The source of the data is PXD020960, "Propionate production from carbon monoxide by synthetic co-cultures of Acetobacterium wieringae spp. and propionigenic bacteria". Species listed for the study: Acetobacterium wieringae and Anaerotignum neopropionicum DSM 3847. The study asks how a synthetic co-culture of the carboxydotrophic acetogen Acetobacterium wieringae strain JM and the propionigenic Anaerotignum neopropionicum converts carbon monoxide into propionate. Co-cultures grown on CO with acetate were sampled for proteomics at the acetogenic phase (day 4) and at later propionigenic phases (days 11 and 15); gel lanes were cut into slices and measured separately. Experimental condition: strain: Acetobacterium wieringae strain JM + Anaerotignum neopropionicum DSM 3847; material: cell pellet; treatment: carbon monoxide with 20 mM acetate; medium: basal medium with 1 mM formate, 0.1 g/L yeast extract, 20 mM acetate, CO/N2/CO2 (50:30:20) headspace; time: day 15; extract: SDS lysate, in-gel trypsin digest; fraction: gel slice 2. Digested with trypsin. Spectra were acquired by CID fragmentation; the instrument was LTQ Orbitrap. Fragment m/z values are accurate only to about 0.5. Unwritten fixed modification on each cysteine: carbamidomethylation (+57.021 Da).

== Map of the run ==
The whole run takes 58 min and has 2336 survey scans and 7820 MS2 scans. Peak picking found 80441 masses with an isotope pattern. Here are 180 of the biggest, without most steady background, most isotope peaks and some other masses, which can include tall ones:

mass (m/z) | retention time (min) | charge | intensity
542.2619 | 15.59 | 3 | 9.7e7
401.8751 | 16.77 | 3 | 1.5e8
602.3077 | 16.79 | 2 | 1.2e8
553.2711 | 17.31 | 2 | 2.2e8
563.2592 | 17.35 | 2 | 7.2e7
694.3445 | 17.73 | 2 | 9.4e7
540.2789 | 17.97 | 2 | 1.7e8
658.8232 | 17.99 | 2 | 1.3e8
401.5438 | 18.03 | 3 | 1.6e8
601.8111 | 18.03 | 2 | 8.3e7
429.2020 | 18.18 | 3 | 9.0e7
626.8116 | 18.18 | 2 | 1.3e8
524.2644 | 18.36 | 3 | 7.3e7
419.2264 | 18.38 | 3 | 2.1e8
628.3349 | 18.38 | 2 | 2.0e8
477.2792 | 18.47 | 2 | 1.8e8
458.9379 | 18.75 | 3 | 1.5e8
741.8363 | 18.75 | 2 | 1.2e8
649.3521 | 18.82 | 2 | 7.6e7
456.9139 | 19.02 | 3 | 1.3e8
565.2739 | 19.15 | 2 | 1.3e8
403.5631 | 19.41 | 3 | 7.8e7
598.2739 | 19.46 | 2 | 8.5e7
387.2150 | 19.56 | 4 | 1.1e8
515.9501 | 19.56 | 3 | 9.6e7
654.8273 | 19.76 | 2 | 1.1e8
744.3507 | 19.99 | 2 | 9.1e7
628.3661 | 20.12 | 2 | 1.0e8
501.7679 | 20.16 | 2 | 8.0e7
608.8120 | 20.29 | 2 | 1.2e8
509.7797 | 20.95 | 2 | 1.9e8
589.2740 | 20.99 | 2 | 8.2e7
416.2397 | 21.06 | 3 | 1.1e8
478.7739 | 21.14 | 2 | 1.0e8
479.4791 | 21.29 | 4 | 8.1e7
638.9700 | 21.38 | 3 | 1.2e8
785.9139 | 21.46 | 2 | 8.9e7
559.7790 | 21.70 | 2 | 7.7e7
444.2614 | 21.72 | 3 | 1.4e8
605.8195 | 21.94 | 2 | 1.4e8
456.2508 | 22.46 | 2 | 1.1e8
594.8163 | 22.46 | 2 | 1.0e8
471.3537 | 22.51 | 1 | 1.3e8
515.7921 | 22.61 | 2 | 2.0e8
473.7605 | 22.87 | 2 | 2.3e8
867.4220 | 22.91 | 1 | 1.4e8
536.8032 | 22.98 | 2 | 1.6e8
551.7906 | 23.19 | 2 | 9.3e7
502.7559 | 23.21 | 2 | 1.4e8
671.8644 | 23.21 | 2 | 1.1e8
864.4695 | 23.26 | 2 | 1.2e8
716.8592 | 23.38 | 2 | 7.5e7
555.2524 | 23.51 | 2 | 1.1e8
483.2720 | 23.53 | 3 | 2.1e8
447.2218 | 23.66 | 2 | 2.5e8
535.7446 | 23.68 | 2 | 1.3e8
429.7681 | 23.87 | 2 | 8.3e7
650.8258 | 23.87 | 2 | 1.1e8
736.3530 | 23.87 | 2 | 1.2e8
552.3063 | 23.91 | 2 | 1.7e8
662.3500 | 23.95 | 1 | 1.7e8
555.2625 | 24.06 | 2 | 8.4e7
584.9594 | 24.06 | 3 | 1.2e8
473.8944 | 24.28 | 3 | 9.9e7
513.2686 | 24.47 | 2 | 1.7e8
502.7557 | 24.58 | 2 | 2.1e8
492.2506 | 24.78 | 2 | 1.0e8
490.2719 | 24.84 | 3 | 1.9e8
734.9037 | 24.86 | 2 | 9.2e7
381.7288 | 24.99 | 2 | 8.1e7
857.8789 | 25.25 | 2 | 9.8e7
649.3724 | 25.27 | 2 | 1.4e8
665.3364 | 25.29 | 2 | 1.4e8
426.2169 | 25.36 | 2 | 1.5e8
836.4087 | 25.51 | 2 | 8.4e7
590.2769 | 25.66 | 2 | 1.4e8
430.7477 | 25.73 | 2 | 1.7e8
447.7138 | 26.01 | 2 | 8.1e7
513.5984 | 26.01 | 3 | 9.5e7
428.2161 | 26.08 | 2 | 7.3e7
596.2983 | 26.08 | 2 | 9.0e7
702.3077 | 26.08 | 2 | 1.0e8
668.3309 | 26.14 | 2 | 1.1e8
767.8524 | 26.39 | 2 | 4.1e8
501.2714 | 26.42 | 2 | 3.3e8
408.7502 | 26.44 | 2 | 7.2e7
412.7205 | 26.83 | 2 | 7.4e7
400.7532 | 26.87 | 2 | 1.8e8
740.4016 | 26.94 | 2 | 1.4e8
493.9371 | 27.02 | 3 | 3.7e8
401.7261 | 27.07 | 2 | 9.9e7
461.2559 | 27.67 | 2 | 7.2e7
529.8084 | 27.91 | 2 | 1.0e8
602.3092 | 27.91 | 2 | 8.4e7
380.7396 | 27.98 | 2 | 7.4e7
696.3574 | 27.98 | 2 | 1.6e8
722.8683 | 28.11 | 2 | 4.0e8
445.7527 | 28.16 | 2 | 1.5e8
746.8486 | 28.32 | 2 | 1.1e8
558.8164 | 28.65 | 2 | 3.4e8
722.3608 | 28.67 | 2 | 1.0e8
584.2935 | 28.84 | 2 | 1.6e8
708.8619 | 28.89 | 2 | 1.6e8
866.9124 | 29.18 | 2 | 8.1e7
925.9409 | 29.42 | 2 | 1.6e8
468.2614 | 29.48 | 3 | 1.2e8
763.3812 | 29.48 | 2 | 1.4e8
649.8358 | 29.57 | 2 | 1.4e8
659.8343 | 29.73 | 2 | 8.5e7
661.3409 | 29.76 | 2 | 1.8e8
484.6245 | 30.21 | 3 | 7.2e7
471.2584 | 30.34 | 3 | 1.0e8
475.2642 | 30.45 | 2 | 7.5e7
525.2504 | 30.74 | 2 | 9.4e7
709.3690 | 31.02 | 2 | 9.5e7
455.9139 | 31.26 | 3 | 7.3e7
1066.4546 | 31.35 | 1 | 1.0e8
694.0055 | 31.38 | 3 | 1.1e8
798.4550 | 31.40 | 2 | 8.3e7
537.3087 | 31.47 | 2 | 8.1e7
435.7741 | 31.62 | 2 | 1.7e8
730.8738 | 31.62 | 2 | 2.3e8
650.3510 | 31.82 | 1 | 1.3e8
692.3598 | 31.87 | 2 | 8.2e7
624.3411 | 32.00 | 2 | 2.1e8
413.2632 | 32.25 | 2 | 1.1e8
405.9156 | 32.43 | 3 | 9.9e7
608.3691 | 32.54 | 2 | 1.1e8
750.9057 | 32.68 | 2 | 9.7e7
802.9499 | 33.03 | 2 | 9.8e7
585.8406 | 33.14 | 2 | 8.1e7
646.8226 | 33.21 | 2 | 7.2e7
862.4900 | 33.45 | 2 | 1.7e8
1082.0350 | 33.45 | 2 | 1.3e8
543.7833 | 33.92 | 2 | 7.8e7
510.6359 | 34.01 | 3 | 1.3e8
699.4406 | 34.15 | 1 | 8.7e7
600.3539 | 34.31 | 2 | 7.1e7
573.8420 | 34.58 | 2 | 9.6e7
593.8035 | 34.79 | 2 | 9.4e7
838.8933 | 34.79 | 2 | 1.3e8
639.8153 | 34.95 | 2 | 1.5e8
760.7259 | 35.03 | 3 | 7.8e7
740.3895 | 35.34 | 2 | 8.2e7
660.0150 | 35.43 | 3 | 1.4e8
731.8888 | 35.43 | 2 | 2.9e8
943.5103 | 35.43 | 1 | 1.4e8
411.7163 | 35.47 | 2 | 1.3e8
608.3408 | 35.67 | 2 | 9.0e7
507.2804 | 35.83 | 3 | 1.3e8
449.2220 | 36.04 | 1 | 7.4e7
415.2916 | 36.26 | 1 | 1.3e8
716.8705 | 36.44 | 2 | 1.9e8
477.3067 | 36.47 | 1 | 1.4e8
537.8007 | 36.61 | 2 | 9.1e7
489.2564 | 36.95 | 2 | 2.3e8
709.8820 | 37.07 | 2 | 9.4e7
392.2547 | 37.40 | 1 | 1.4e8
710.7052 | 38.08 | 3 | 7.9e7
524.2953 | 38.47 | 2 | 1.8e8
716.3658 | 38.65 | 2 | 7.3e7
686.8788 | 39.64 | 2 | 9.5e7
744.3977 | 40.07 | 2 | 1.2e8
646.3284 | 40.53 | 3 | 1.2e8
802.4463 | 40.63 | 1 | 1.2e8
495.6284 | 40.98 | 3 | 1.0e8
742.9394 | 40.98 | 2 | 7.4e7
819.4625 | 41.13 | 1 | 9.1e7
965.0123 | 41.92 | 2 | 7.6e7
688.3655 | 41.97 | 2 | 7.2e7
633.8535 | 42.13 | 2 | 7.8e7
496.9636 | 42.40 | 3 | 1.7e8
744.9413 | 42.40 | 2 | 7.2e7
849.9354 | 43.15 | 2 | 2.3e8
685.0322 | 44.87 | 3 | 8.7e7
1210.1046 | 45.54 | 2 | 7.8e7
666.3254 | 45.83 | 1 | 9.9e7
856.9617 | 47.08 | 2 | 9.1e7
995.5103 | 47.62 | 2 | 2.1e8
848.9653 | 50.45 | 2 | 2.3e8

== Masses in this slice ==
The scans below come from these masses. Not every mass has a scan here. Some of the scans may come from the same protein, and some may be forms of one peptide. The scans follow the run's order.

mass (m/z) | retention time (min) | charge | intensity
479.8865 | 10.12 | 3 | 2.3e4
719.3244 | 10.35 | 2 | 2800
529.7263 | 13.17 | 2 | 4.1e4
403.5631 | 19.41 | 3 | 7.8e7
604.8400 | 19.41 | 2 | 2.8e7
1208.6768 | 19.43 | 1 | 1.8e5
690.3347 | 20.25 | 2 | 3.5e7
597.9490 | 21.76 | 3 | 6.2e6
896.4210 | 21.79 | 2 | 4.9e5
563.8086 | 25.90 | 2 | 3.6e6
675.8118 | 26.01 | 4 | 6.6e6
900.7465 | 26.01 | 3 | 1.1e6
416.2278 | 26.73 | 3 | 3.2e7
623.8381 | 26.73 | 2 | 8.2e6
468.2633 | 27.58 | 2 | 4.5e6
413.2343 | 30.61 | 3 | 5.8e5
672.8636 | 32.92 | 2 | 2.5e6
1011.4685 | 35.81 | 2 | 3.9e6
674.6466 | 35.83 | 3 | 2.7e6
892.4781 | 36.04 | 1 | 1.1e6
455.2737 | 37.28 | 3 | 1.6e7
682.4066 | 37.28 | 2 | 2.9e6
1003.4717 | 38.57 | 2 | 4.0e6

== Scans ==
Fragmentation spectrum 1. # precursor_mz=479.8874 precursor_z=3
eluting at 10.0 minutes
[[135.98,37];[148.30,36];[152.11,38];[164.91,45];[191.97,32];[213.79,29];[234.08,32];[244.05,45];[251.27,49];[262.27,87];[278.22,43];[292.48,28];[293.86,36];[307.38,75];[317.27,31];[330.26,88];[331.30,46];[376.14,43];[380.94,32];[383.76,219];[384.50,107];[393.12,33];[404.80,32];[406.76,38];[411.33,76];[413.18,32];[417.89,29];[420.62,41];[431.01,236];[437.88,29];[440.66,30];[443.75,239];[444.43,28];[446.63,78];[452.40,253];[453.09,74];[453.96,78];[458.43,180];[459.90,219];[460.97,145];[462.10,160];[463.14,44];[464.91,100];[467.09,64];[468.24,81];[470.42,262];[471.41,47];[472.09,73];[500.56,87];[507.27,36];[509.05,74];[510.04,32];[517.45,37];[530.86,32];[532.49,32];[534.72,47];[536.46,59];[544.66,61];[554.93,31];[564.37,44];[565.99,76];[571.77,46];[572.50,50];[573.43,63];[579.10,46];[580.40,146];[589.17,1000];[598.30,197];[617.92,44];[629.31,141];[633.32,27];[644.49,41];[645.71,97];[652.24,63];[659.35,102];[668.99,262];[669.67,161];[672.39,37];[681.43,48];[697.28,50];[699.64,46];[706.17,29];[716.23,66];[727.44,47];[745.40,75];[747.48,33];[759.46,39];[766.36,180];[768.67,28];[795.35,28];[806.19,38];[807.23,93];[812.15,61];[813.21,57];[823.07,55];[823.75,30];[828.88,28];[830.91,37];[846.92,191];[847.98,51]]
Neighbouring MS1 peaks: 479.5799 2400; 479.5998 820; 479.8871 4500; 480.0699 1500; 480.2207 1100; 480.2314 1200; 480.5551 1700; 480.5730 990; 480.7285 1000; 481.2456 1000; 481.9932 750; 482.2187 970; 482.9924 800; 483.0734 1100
Proposed peptide: TCCLHPANATHR
Estimated confidence: 0.99
Protein: Methionine gamma-lyase (mdeA_1, A0A136WFP8, Anaerotignum neopropionicum)
Peak annotations:
* 589.17 = y10 2+
* 668.99 = y11 2+
* 452.40 = y8 2+
* 383.76 = y7 2+
* 598.30 = y5
* 766.36 = y7
* 262.27 = b2
* 672.39 = b5
* 413.18 = y3

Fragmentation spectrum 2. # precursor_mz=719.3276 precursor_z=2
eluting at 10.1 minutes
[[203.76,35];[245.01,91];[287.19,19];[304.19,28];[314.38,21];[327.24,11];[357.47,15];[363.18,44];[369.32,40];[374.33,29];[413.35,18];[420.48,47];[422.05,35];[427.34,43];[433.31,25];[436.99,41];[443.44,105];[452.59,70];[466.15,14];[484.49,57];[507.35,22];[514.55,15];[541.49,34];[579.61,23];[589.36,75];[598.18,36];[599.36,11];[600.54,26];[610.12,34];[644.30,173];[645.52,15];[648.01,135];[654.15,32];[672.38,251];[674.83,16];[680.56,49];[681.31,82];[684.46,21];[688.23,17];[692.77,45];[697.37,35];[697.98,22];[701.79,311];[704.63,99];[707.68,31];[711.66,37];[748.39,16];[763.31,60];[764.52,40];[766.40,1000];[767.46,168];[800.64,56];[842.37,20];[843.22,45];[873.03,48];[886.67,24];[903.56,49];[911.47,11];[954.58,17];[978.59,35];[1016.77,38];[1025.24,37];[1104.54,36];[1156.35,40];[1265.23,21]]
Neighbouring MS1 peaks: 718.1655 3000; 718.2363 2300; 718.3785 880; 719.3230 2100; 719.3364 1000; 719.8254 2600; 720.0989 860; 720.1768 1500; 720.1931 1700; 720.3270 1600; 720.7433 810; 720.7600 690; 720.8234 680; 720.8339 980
The same neutral mass as scan 1, at another charge and at about the same time. Shared peaks include that scan's b5, y3 and y7.
Proposed peptide: TCCLHPANATHR
Estimated confidence: 0.99
Protein: Methionine gamma-lyase (mdeA_1, A0A136WFP8, Anaerotignum neopropionicum)
Peak annotations:
* 766.40 = y7
* 672.38 = b5
* 644.30 = a5
* 767.46 = y7 isotope
* 443.44 = y8-H2O 2+
* 484.49 = y4
* 903.56 = y8
* 1016.77 = y9
* 422.05 = b3
* 507.35 = a4
* 413.35 = y3
* 954.58 = b8

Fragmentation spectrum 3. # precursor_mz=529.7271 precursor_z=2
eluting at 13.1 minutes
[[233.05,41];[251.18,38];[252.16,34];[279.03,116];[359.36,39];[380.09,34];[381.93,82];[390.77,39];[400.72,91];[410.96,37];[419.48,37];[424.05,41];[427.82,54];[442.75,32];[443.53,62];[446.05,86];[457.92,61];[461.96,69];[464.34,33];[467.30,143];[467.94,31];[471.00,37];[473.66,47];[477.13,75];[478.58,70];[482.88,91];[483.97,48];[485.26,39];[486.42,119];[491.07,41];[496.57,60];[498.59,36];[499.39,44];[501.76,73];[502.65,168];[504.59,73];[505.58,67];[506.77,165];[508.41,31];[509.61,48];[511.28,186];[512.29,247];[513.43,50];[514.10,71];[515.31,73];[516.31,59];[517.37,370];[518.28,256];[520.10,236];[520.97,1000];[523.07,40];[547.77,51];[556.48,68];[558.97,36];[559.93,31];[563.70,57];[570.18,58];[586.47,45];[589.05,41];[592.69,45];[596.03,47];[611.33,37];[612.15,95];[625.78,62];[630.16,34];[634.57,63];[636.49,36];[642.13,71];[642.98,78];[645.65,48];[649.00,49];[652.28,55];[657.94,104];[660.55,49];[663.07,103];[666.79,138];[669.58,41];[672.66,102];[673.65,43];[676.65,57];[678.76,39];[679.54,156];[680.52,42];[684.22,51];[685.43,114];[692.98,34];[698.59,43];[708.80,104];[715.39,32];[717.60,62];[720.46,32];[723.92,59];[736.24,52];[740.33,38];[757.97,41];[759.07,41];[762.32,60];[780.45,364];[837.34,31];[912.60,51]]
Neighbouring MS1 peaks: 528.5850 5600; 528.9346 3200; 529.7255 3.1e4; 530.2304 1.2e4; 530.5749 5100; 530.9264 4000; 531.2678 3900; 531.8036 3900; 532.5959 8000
Proposed peptide: YDTSQEMGK
Estimated confidence: 0.98
Protein: Methionine gamma-lyase (mdeA_1, A0A136WFP8, Anaerotignum neopropionicum)
Peak annotations:
* 520.97 = prec-H2O 2+
* 780.45 = y7
* 679.54 = y6
* 467.30 = b4
* 279.03 = b2
* 381.93 = y7-H2O 2+
* 680.52 = y6 isotope
* 251.18 = a2
* 464.34 = y4

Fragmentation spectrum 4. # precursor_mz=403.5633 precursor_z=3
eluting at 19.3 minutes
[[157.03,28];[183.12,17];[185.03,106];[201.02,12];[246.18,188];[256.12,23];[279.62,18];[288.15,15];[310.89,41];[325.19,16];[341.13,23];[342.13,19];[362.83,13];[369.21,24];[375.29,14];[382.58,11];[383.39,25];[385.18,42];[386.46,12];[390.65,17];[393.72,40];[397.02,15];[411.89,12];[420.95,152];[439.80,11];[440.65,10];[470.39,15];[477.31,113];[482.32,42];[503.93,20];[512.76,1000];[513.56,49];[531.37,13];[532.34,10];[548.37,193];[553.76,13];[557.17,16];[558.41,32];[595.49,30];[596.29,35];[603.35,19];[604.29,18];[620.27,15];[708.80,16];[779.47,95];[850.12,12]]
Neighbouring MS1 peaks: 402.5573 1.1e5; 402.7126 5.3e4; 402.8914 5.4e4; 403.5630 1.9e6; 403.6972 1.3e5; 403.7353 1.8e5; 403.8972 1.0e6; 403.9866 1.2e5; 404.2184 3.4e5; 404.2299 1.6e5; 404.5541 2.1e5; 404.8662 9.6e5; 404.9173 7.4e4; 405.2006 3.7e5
Proposed peptide: LAAIATHVADAR
Estimated confidence: 0.99
Protein: Methionine gamma-lyase (mdeA_1, A0A136WFP8, Anaerotignum neopropionicum)
Peak annotations:
* 512.76 = y10 2+
* 548.37 = y11 2+
* 246.18 = y2
* 420.95 = y8 2+
* 477.31 = y9 2+
* 185.03 = b2
* 482.32 = b10 2+
* 385.18 = y7 2+
* 369.21 = b4
* 256.12 = b3
* 341.13 = a4

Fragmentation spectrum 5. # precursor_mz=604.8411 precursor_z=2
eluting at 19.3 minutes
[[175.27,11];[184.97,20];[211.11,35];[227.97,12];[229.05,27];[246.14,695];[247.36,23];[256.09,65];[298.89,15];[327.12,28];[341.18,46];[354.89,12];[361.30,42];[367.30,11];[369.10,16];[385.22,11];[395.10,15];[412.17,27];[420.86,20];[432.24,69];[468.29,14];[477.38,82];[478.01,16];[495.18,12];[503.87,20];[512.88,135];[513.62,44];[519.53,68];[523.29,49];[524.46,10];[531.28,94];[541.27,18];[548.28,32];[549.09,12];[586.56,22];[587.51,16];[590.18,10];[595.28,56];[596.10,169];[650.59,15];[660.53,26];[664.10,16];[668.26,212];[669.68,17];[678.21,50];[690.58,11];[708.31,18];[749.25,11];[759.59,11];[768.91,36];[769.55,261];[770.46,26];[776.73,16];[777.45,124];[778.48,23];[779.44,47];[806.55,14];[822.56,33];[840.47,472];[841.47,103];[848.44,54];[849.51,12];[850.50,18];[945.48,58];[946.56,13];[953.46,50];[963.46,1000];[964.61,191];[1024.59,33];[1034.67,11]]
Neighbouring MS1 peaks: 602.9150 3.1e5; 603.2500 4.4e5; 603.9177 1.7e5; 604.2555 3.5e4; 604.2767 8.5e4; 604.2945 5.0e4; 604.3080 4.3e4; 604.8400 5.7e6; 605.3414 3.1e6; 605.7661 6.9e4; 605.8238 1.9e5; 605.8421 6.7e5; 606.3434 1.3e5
Same neutral mass as scan 4, in a different charge state and at about the same time. Shared peaks include that scan's b3, y2, y8 2+, y9 2+, y10 2+ and y11 2+.
Proposed peptide: LAAIATHVADAR
Estimated confidence: 0.99
Protein: Methionine gamma-lyase (mdeA_1, A0A136WFP8, Anaerotignum neopropionicum)
Peak annotations:
* 963.46 = b10
* 246.14 = y2
* 840.47 = y8
* 769.55 = y7
* 668.26 = y6
* 964.61 = b10 isotope
* 596.10 = prec-H2O 2+
* 512.88 = y10 2+
* 777.45 = b8
* 841.47 = y8 isotope
* 531.28 = y5
* 477.38 = y9 2+
* 432.24 = y4
* 256.09 = b3
* 945.48 = b10-H2O
* 848.44 = b9
* 953.46 = y9
* 678.21 = b7
* 523.29 = b6-H2O
* 341.18 = a4
* 361.30 = y3
* 1024.59 = y10
* 548.28 = y11 2+
* 229.05 = y2-NH3
* 660.53 = b7-H2O
* 770.46 = y7 isotope
* 778.48 = b8 isotope
* 420.86 = y8 2+
* 946.56 = b10-H2O isotope
* 849.51 = b9 isotope
* 524.46 = b6-H2O isotope

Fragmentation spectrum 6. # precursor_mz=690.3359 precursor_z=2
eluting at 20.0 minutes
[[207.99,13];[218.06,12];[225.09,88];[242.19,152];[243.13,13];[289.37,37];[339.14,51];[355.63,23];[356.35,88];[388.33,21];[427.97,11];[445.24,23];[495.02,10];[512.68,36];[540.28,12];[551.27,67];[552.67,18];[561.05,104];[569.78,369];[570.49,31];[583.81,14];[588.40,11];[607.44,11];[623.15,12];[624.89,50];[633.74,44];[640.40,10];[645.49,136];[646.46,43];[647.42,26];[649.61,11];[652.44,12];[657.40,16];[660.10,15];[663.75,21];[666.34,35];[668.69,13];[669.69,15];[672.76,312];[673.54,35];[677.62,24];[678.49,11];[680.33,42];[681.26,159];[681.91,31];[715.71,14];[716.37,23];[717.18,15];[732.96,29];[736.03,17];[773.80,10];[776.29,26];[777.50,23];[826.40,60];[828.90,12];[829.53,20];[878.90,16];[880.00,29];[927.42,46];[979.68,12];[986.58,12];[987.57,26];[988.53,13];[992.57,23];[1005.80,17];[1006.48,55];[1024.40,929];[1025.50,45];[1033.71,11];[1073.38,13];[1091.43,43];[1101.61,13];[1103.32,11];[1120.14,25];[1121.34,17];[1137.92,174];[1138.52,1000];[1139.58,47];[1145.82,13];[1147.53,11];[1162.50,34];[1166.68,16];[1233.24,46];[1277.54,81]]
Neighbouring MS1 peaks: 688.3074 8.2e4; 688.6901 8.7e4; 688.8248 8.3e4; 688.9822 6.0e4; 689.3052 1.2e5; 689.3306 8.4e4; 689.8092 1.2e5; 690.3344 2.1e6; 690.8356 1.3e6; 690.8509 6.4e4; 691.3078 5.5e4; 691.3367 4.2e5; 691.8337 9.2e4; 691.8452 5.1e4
Proposed peptide: LQNPTCDYVAAK
Estimated confidence: 0.99
Protein: Methionine gamma-lyase (mdeA_1, A0A136WFP8, Anaerotignum neopropionicum)
Peak annotations:
* 1138.52 = y10
* 1024.40 = y9
* 569.78 = y10 2+
* 681.26 = prec-H2O 2+
* 242.19 = b2
* 561.05 = y10-H2O 2+
* 225.09 = b2-NH3
* 356.35 = b3
* 551.27 = y5
* 826.40 = y7
* 1006.48 = y9-H2O
* 339.14 = b3-NH3
* 1139.58 = y10 isotope
* 927.42 = y8
* 1025.50 = y9 isotope
* 633.74 = y11 2+
* 1091.43 = b9
* 512.68 = y9 2+
* 666.34 = y6
* 1162.50 = b10
* 388.33 = y4

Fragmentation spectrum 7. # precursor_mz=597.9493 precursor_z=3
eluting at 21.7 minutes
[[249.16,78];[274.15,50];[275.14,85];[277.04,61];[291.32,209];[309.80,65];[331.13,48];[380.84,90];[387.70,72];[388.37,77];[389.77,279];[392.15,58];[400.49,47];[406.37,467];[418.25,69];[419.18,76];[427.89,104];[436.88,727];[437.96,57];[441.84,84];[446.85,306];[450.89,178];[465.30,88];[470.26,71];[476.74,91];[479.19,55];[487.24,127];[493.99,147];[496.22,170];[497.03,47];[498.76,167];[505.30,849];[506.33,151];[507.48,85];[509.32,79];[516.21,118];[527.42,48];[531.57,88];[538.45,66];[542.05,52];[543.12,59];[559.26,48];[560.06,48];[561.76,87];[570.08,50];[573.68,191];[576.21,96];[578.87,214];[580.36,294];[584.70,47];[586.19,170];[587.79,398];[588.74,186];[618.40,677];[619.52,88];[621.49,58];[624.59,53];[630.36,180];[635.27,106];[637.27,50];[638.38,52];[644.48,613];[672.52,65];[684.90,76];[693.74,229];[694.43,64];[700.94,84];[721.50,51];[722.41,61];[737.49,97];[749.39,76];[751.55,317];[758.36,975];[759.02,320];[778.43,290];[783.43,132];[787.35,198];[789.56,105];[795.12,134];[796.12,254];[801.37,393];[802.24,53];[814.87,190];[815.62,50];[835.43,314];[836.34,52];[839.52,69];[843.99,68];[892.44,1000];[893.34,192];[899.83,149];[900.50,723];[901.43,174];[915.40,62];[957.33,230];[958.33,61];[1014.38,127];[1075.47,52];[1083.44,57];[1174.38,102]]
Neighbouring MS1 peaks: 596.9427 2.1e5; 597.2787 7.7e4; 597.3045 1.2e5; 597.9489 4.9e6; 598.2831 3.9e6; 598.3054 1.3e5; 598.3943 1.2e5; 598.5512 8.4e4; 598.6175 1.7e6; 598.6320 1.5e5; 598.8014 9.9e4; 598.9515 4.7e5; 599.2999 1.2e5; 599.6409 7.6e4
Proposed peptide: YLDGHGSAVGGCIVDSGK
Estimated confidence: 0.99
Protein: Methionine gamma-lyase (mdeA_1, A0A136WFP8, Anaerotignum neopropionicum)
Peak annotations:
* 892.44 = y9
* 758.36 = y16 2+
* 505.30 = y5
* 900.50 = b9
* 618.40 = y6
* 644.48 = b13 2+
* 406.37 = y4
* 587.79 = b12 2+
* 801.37 = b8
* 751.55 = b15 2+
* 835.43 = y8
* 446.85 = y9 2+
* 778.43 = y7
* 389.77 = y7 2+
* 693.74 = b14 2+
* 578.87 = b12-H2O 2+
* 291.32 = y3
* 893.34 = y9 isotope
* 450.89 = b9 2+
* 901.43 = b9 isotope
* 496.22 = y10 2+
* 586.19 = b5
* 498.76 = b11-H2O 2+
* 506.33 = y5 isotope
* 795.12 = b16 2+
* 783.43 = b8-H2O
* 487.24 = y5-H2O or y10-H2O 2+
* 1014.38 = b11
* 619.52 = y6 isotope
* 700.94 = y15 2+
* 441.84 = b9-H2O 2+
* 249.16 = a2
* 418.25 = y8 2+
* 309.80 = y6 2+
* 672.52 = y14 2+
* 392.15 = b3
* 479.19 = b10 2+
* 802.24 = b8 isotope
* 836.34 = y8 isotope
* 274.15 = y3-NH3

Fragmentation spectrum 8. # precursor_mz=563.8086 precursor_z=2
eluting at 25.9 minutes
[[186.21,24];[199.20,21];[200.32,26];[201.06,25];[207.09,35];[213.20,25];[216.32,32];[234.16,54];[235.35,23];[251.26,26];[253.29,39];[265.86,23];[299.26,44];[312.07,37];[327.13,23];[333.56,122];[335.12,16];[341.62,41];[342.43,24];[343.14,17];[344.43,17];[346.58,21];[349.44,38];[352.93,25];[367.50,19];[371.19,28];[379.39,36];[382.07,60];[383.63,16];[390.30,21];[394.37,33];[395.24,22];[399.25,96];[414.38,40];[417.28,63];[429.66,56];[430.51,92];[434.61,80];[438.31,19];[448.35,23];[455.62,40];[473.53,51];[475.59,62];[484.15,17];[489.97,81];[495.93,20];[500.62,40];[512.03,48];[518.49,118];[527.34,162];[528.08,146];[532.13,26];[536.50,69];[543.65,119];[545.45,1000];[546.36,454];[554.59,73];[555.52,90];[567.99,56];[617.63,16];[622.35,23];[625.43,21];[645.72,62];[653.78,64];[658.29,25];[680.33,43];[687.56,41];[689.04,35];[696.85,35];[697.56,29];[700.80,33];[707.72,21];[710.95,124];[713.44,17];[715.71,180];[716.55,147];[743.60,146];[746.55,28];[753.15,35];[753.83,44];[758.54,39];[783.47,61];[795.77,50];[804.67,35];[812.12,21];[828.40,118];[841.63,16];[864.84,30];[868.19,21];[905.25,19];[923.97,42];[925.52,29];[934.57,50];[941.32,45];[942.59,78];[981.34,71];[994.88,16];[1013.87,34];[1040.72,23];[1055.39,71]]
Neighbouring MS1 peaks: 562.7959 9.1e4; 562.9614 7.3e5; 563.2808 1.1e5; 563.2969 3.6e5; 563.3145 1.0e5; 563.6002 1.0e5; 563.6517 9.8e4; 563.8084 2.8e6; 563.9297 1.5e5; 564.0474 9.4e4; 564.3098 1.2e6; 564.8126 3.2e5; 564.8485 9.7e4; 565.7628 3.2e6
Proposed peptide: GQLIGDIPEGK
Estimated confidence: 0.90
Protein: 4Fe-4S dicluster domain-containing protein (rsxC, A0A1F2PEX4, Acetobacterium wieringae)
Peak annotations:
* 715.71 = y7
* 333.56 = y3
* 543.65 = y5
* 430.51 = y4

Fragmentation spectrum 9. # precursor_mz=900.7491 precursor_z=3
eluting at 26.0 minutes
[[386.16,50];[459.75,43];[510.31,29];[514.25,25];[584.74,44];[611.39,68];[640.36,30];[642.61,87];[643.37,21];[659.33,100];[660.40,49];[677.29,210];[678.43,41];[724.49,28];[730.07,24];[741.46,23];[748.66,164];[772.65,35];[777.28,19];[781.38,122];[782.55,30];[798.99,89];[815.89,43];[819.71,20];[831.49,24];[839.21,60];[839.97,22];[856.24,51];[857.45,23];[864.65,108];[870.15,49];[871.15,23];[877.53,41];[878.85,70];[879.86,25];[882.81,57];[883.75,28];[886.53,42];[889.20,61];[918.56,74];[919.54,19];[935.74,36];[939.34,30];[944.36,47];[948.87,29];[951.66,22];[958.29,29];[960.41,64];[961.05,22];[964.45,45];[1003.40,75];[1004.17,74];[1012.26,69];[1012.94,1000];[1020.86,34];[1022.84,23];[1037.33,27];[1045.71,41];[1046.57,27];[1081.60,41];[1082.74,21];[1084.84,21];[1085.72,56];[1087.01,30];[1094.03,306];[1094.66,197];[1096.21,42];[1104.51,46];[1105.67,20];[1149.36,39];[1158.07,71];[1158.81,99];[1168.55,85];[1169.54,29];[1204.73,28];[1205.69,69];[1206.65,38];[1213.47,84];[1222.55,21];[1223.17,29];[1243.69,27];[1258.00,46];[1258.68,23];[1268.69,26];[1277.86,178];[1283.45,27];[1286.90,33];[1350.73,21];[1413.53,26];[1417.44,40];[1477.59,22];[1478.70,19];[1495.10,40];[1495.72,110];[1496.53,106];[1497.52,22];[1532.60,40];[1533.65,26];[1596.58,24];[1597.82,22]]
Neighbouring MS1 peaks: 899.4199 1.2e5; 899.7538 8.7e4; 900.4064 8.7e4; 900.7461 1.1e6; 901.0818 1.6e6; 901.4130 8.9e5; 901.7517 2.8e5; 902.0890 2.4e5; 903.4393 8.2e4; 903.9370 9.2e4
Proposed peptide: ANAEKYPGLCTPDDSYHGITYAEK
Estimated confidence: 0.99
Protein: Methionine gamma-lyase (mdeA_1, A0A136WFP8, Anaerotignum neopropionicum)
Peak annotations:
* 1012.94 = y18 2+
* 1094.03 = y19 2+
* 677.29 = b6
* 1277.86 = b23 2+
* 748.66 = y13 2+
* 781.38 = y7
* 1495.72 = y13
* 1496.53 = y13 isotope
* 659.33 = b6-H2O
* 798.99 = y14 2+
* 1168.55 = y10
* 1213.47 = b22 2+ or y21-H2O 2+
* 918.56 = y8
* 1158.07 = y20 2+
* 1205.69 = b11
* 611.39 = y5
* 386.16 = b4
* 1104.51 = b10
* 1081.60 = y9
* 678.43 = b6 isotope
* 1532.60 = b14
* 1206.65 = b11 isotope
* 782.55 = y7 isotope
* 510.31 = y4
* 1169.54 = y10 isotope
* 724.49 = y6
* 1533.65 = b14 isotope
* 514.25 = b5
* 831.49 = b8
* 1082.74 = y9 isotope
* 1105.67 = b10 isotope
* 919.54 = y8 isotope

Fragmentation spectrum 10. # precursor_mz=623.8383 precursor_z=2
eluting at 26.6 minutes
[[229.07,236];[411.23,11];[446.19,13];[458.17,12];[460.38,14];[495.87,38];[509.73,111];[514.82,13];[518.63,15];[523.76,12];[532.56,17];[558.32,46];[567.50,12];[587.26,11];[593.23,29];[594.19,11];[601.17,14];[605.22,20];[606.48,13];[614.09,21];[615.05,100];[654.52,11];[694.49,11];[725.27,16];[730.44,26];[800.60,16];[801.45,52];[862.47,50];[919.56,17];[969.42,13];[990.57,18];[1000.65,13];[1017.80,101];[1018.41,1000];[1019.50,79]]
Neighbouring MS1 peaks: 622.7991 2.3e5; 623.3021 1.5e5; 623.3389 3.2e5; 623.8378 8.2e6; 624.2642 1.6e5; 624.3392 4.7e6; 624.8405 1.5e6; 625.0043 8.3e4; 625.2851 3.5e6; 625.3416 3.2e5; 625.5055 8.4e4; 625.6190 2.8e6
Proposed peptide: FANIAHAHGVPL
Estimated confidence: 0.99
Protein: Methionine gamma-lyase (mdeA_1, A0A136WFP8, Anaerotignum neopropionicum)
Peak annotations:
* 1018.41 = b10
* 229.07 = y2
* 509.73 = b10 2+
* 615.05 = prec-H2O 2+
* 1019.50 = b10 isotope
* 801.45 = y8
* 862.47 = b8
* 558.32 = b11 2+
* 593.23 = y6
* 730.44 = y7
* 594.19 = y6 isotope

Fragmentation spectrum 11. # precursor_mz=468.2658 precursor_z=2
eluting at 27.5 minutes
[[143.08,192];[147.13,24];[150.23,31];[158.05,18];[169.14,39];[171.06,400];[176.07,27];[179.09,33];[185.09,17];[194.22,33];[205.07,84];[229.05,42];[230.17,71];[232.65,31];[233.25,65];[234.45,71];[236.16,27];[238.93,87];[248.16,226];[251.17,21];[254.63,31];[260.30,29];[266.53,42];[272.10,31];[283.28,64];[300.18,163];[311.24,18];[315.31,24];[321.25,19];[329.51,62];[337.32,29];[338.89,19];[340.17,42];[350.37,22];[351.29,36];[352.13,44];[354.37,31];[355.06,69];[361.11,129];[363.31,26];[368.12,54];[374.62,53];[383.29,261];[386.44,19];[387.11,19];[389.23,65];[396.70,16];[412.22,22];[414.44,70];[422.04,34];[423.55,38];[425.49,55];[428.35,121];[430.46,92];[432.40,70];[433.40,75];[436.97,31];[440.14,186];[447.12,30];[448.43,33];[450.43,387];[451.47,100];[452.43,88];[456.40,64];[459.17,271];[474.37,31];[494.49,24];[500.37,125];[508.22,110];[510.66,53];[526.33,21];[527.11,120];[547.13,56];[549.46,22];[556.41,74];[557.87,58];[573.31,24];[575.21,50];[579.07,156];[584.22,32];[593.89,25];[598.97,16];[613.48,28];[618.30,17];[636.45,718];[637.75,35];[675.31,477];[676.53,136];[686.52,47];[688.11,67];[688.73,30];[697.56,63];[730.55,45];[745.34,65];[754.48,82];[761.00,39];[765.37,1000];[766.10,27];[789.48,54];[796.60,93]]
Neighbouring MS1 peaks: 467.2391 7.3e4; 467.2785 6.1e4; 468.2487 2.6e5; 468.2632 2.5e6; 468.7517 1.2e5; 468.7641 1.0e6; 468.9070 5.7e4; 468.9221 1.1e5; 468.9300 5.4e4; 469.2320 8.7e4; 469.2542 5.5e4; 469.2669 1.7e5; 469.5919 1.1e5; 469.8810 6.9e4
Proposed peptide: GLEGAFITK
Estimated confidence: 0.99
Protein: Methionine gamma-lyase (mdeA_1, A0A136WFP8, Anaerotignum neopropionicum)
Peak annotations:
* 765.37 = y7
* 636.45 = y6
* 171.06 = b2
* 459.17 = prec-H2O 2+
* 383.29 = y7 2+
* 248.16 = y2
* 143.08 = a2
* 300.18 = b3
* 579.07 = y5
* 361.11 = y3
* 428.35 = b5
* 508.22 = y4
* 789.48 = b8
* 575.21 = b6
* 272.10 = a3
* 147.13 = y1

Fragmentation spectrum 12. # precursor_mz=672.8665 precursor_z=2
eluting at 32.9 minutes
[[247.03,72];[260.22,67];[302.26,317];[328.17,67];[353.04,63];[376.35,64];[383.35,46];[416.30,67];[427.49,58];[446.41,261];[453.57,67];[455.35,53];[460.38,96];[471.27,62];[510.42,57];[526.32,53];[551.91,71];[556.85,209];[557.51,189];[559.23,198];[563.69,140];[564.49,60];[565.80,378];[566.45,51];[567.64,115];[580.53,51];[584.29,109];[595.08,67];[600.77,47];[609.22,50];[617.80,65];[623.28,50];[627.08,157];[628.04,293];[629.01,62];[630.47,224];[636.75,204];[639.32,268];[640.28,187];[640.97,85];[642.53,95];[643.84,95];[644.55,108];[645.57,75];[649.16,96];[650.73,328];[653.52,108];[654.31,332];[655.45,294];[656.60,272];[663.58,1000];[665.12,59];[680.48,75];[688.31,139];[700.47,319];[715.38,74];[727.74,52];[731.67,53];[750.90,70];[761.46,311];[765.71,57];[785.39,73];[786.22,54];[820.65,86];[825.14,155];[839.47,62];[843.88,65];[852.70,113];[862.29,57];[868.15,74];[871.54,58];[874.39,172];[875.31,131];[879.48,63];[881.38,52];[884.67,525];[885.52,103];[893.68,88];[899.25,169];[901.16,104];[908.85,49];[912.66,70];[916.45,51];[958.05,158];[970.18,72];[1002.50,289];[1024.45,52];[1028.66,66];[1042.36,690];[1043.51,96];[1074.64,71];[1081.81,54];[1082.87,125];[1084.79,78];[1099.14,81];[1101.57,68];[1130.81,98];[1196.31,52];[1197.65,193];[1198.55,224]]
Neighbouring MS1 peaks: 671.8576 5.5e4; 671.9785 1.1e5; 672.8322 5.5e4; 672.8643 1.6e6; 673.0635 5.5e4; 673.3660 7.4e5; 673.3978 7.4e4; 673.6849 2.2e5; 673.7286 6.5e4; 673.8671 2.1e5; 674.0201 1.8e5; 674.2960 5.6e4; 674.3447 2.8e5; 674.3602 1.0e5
Proposed peptide: VDQQLMALEAVK
Estimated confidence: 0.99
Protein: 4Fe-4S dicluster domain-containing protein (rsxC, A0A1F2PEX4, Acetobacterium wieringae)
Peak annotations:
* 663.58 = prec-H2O 2+
* 565.80 = y10 2+
* 761.46 = y7
* 1002.50 = y9
* 446.41 = y4
* 630.47 = y6
* 1198.55 = b11
* 559.23 = y5
* 874.39 = y8
* 899.25 = b8
* 584.29 = b5
* 1130.81 = y10
* 715.38 = b6
* 471.27 = b4
* 881.38 = b8-H2O

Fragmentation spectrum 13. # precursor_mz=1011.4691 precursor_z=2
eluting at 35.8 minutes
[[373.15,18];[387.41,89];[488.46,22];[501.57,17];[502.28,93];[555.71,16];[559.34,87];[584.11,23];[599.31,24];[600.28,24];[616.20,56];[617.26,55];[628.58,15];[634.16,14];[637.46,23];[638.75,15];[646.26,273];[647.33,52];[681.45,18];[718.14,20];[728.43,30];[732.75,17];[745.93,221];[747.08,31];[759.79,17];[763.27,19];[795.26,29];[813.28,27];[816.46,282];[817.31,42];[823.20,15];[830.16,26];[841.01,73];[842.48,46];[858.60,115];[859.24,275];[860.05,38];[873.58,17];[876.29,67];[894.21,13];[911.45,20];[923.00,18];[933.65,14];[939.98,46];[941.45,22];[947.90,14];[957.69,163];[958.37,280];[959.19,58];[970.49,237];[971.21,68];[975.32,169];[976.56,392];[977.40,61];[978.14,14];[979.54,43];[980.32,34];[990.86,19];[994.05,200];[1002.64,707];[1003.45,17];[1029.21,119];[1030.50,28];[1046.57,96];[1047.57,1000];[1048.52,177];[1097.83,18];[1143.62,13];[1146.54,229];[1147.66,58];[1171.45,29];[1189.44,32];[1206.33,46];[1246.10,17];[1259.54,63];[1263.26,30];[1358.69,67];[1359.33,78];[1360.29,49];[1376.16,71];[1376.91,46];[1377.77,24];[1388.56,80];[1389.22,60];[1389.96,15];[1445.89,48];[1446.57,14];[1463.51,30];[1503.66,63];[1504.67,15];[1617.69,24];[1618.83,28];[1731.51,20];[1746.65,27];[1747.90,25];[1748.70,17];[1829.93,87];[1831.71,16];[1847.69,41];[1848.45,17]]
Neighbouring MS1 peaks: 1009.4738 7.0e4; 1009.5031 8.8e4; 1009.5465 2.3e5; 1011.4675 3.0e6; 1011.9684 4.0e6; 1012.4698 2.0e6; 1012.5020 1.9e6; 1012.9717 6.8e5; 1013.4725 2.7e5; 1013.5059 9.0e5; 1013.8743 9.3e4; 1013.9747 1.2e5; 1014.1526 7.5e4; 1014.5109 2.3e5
Proposed peptide: QM(ox)NEDELVACGISGDLVR
Estimated confidence: 0.99
Protein: Methionine gamma-lyase (mdeA_1, A0A136WFP8, Anaerotignum neopropionicum)
Peak annotations:
* 1047.57 = y10
* 1002.64 = prec-H2O 2+
* 976.56 = y9
* 816.46 = y8
* 958.37 = b8-NH3
* 859.24 = b7-NH3
* 646.26 = y6
* 1146.54 = y11
* 1048.52 = y10 isotope
* 975.32 = b8
* 1046.57 = b9
* 502.28 = y4
* 387.41 = y3
* 559.34 = y5
* 1829.93 = b17-H2O
* 1388.56 = y13
* 1358.69 = b12-H2O
* 876.29 = b7
* 1259.54 = y12
* 977.40 = y9 isotope
* 1147.66 = y11 isotope
* 959.19 = b8-NH3 isotope
* 616.20 = b5-H2O
* 647.33 = y6 isotope
* 1206.33 = b10
* 817.31 = y8 isotope
* 1847.69 = b17
* 860.05 = b7-NH3 isotope
* 1189.44 = b10-NH3
* 1463.51 = b13
* 1030.50 = y10-NH3
* 1617.69 = b15-H2O

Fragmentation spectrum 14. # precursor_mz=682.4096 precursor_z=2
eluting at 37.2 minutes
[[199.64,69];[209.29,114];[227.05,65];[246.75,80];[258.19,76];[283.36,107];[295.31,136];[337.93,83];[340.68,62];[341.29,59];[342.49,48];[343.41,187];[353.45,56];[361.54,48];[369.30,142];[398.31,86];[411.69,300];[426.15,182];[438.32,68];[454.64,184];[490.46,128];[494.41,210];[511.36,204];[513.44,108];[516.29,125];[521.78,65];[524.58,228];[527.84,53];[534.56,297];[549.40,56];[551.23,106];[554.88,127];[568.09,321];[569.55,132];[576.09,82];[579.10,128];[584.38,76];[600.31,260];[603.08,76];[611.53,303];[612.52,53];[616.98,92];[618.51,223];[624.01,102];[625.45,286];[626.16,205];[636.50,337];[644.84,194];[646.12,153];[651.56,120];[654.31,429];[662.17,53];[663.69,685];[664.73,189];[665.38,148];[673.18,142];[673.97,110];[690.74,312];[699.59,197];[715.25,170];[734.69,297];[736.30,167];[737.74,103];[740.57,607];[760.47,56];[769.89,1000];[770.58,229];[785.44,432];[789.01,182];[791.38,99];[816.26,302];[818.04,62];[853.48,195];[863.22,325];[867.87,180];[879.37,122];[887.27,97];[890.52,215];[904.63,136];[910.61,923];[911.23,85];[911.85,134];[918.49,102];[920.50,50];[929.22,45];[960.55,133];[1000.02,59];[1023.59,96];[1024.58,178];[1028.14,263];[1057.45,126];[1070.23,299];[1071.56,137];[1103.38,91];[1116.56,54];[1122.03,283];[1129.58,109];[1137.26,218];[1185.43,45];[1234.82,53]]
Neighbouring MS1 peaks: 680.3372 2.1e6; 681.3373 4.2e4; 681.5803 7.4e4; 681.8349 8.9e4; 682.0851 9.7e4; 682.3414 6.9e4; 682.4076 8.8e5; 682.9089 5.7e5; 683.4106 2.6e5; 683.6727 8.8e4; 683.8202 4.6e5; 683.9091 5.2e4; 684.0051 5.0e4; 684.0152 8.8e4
Proposed peptide: LLNLGLESIHVR
Estimated confidence: 0.99
Protein: Methionine gamma-lyase (mdeA_1, A0A136WFP8, Anaerotignum neopropionicum)
Peak annotations:
* 910.61 = y8
* 740.57 = y6
* 611.53 = y5
* 524.58 = y4
* 494.41 = b5-NH3
* 626.16 = y11 2+
* 511.36 = b5
* 853.48 = y7
* 454.64 = b4
* 569.55 = y10 2+
* 209.29 = b2-H2O
* 1023.59 = y9
* 341.29 = b3
* 612.52 = y5 isotope

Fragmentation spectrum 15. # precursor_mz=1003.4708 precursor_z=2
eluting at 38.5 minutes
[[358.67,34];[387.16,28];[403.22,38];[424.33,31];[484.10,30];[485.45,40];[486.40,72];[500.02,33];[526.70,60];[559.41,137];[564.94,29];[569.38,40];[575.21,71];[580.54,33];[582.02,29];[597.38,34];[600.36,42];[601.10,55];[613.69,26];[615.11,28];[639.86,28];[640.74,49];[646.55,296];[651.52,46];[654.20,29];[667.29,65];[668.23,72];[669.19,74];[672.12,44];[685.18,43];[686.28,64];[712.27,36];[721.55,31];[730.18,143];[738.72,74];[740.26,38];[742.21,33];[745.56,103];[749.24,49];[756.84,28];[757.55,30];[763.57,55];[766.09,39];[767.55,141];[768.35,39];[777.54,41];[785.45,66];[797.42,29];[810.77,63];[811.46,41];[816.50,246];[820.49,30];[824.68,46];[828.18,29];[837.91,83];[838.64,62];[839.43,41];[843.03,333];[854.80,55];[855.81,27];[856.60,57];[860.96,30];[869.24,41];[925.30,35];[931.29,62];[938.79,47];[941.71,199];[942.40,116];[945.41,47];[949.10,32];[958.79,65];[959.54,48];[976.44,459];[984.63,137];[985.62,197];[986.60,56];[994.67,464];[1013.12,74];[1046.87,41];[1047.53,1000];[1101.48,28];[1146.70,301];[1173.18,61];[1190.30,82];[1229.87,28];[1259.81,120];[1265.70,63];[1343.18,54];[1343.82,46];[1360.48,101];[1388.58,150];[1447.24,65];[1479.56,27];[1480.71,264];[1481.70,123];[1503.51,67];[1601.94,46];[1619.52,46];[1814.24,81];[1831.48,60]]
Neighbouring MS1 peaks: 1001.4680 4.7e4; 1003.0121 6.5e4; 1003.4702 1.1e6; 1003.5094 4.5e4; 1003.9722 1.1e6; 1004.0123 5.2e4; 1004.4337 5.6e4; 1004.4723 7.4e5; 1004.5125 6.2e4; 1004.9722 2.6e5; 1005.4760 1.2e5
Compared with scan 13, this peptide measures about 16.00 Da lighter. The peaks in common include that scan's y5, y6, y8, y9, y10, y11, y12 and y13. Shifted by that mass: scan 13's b10 to 1190.30.
Proposed peptide: QMNEDELVACGISGDLVR
Estimated confidence: 0.99
Protein: Methionine gamma-lyase (mdeA_1, A0A136WFP8, Anaerotignum neopropionicum)
Peak annotations:
* 1047.53 = y10
* 994.67 = prec-H2O 2+
* 976.44 = y9
* 1146.70 = y11
* 646.55 = y6
* 816.50 = y8
* 1388.58 = y13
* 730.18 = b6-NH3
* 559.41 = y5
* 1259.81 = y12
* 942.40 = b8-NH3
* 1360.48 = b12
* 1190.30 = b10
* 601.10 = b5-NH3
* 600.36 = b5-H2O
* 387.16 = y3

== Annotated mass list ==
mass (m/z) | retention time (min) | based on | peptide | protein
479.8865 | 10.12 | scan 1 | TCCLHPANATHR | Methionine gamma-lyase (A0A136WFP8)
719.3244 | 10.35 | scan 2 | TCCLHPANATHR | Methionine gamma-lyase (A0A136WFP8)
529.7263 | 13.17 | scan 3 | YDTSQEMGK | Methionine gamma-lyase (A0A136WFP8)
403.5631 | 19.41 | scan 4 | LAAIATHVADAR | Methionine gamma-lyase (A0A136WFP8)
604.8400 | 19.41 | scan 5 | LAAIATHVADAR | Methionine gamma-lyase (A0A136WFP8)
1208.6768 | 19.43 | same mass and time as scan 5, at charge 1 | LAAIATHVADAR | Methionine gamma-lyase (A0A136WFP8)
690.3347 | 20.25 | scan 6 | LQNPTCDYVAAK | Methionine gamma-lyase (A0A136WFP8)
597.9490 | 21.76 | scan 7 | YLDGHGSAVGGCIVDSGK | Methionine gamma-lyase (A0A136WFP8)
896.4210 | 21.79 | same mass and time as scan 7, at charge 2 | YLDGHGSAVGGCIVDSGK | Methionine gamma-lyase (A0A136WFP8)
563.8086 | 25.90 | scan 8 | GQLIGDIPEGK | rsxC
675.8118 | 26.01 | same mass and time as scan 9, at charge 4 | ANAEKYPGLCTPDDSYHGITYAEK | Methionine gamma-lyase (A0A136WFP8)
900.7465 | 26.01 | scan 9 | ANAEKYPGLCTPDDSYHGITYAEK | Methionine gamma-lyase (A0A136WFP8)
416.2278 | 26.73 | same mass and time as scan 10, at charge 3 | FANIAHAHGVPL | Methionine gamma-lyase (A0A136WFP8)
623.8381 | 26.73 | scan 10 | FANIAHAHGVPL | Methionine gamma-lyase (A0A136WFP8)
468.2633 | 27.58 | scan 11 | GLEGAFITK | Methionine gamma-lyase (A0A136WFP8)
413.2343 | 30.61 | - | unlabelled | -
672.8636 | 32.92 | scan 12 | VDQQLMALEAVK | rsxC
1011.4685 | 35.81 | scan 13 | QM(ox)NEDELVACGISGDLVR | Methionine gamma-lyase (A0A136WFP8)
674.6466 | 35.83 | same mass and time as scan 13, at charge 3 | QM(ox)NEDELVACGISGDLVR | Methionine gamma-lyase (A0A136WFP8)
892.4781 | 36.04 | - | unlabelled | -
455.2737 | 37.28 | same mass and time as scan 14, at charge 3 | LLNLGLESIHVR | Methionine gamma-lyase (A0A136WFP8)
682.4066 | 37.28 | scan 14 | LLNLGLESIHVR | Methionine gamma-lyase (A0A136WFP8)
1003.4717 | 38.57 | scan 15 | QMNEDELVACGISGDLVR | Methionine gamma-lyase (A0A136WFP8)

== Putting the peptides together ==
- Scans 1, 2, 3, 4, 5, 6, 7, 9, 10, 11, 13, 14 and 15: 10 peptides of Methionine gamma-lyase (mdeA_1, A0A136WFP8, Anaerotignum neopropionicum). These scans cover residues 36-44, 58-69, 169-180, 209-226, 231-254, 256-264, 284-295 and 365-406 of its 428 residues.
- Scans 8 and 12: 2 peptides of 4Fe-4S dicluster domain-containing protein (rsxC, A0A1F2PEX4, Acetobacterium wieringae). These scans cover residues 48-59 and 406-416 of its 441 residues.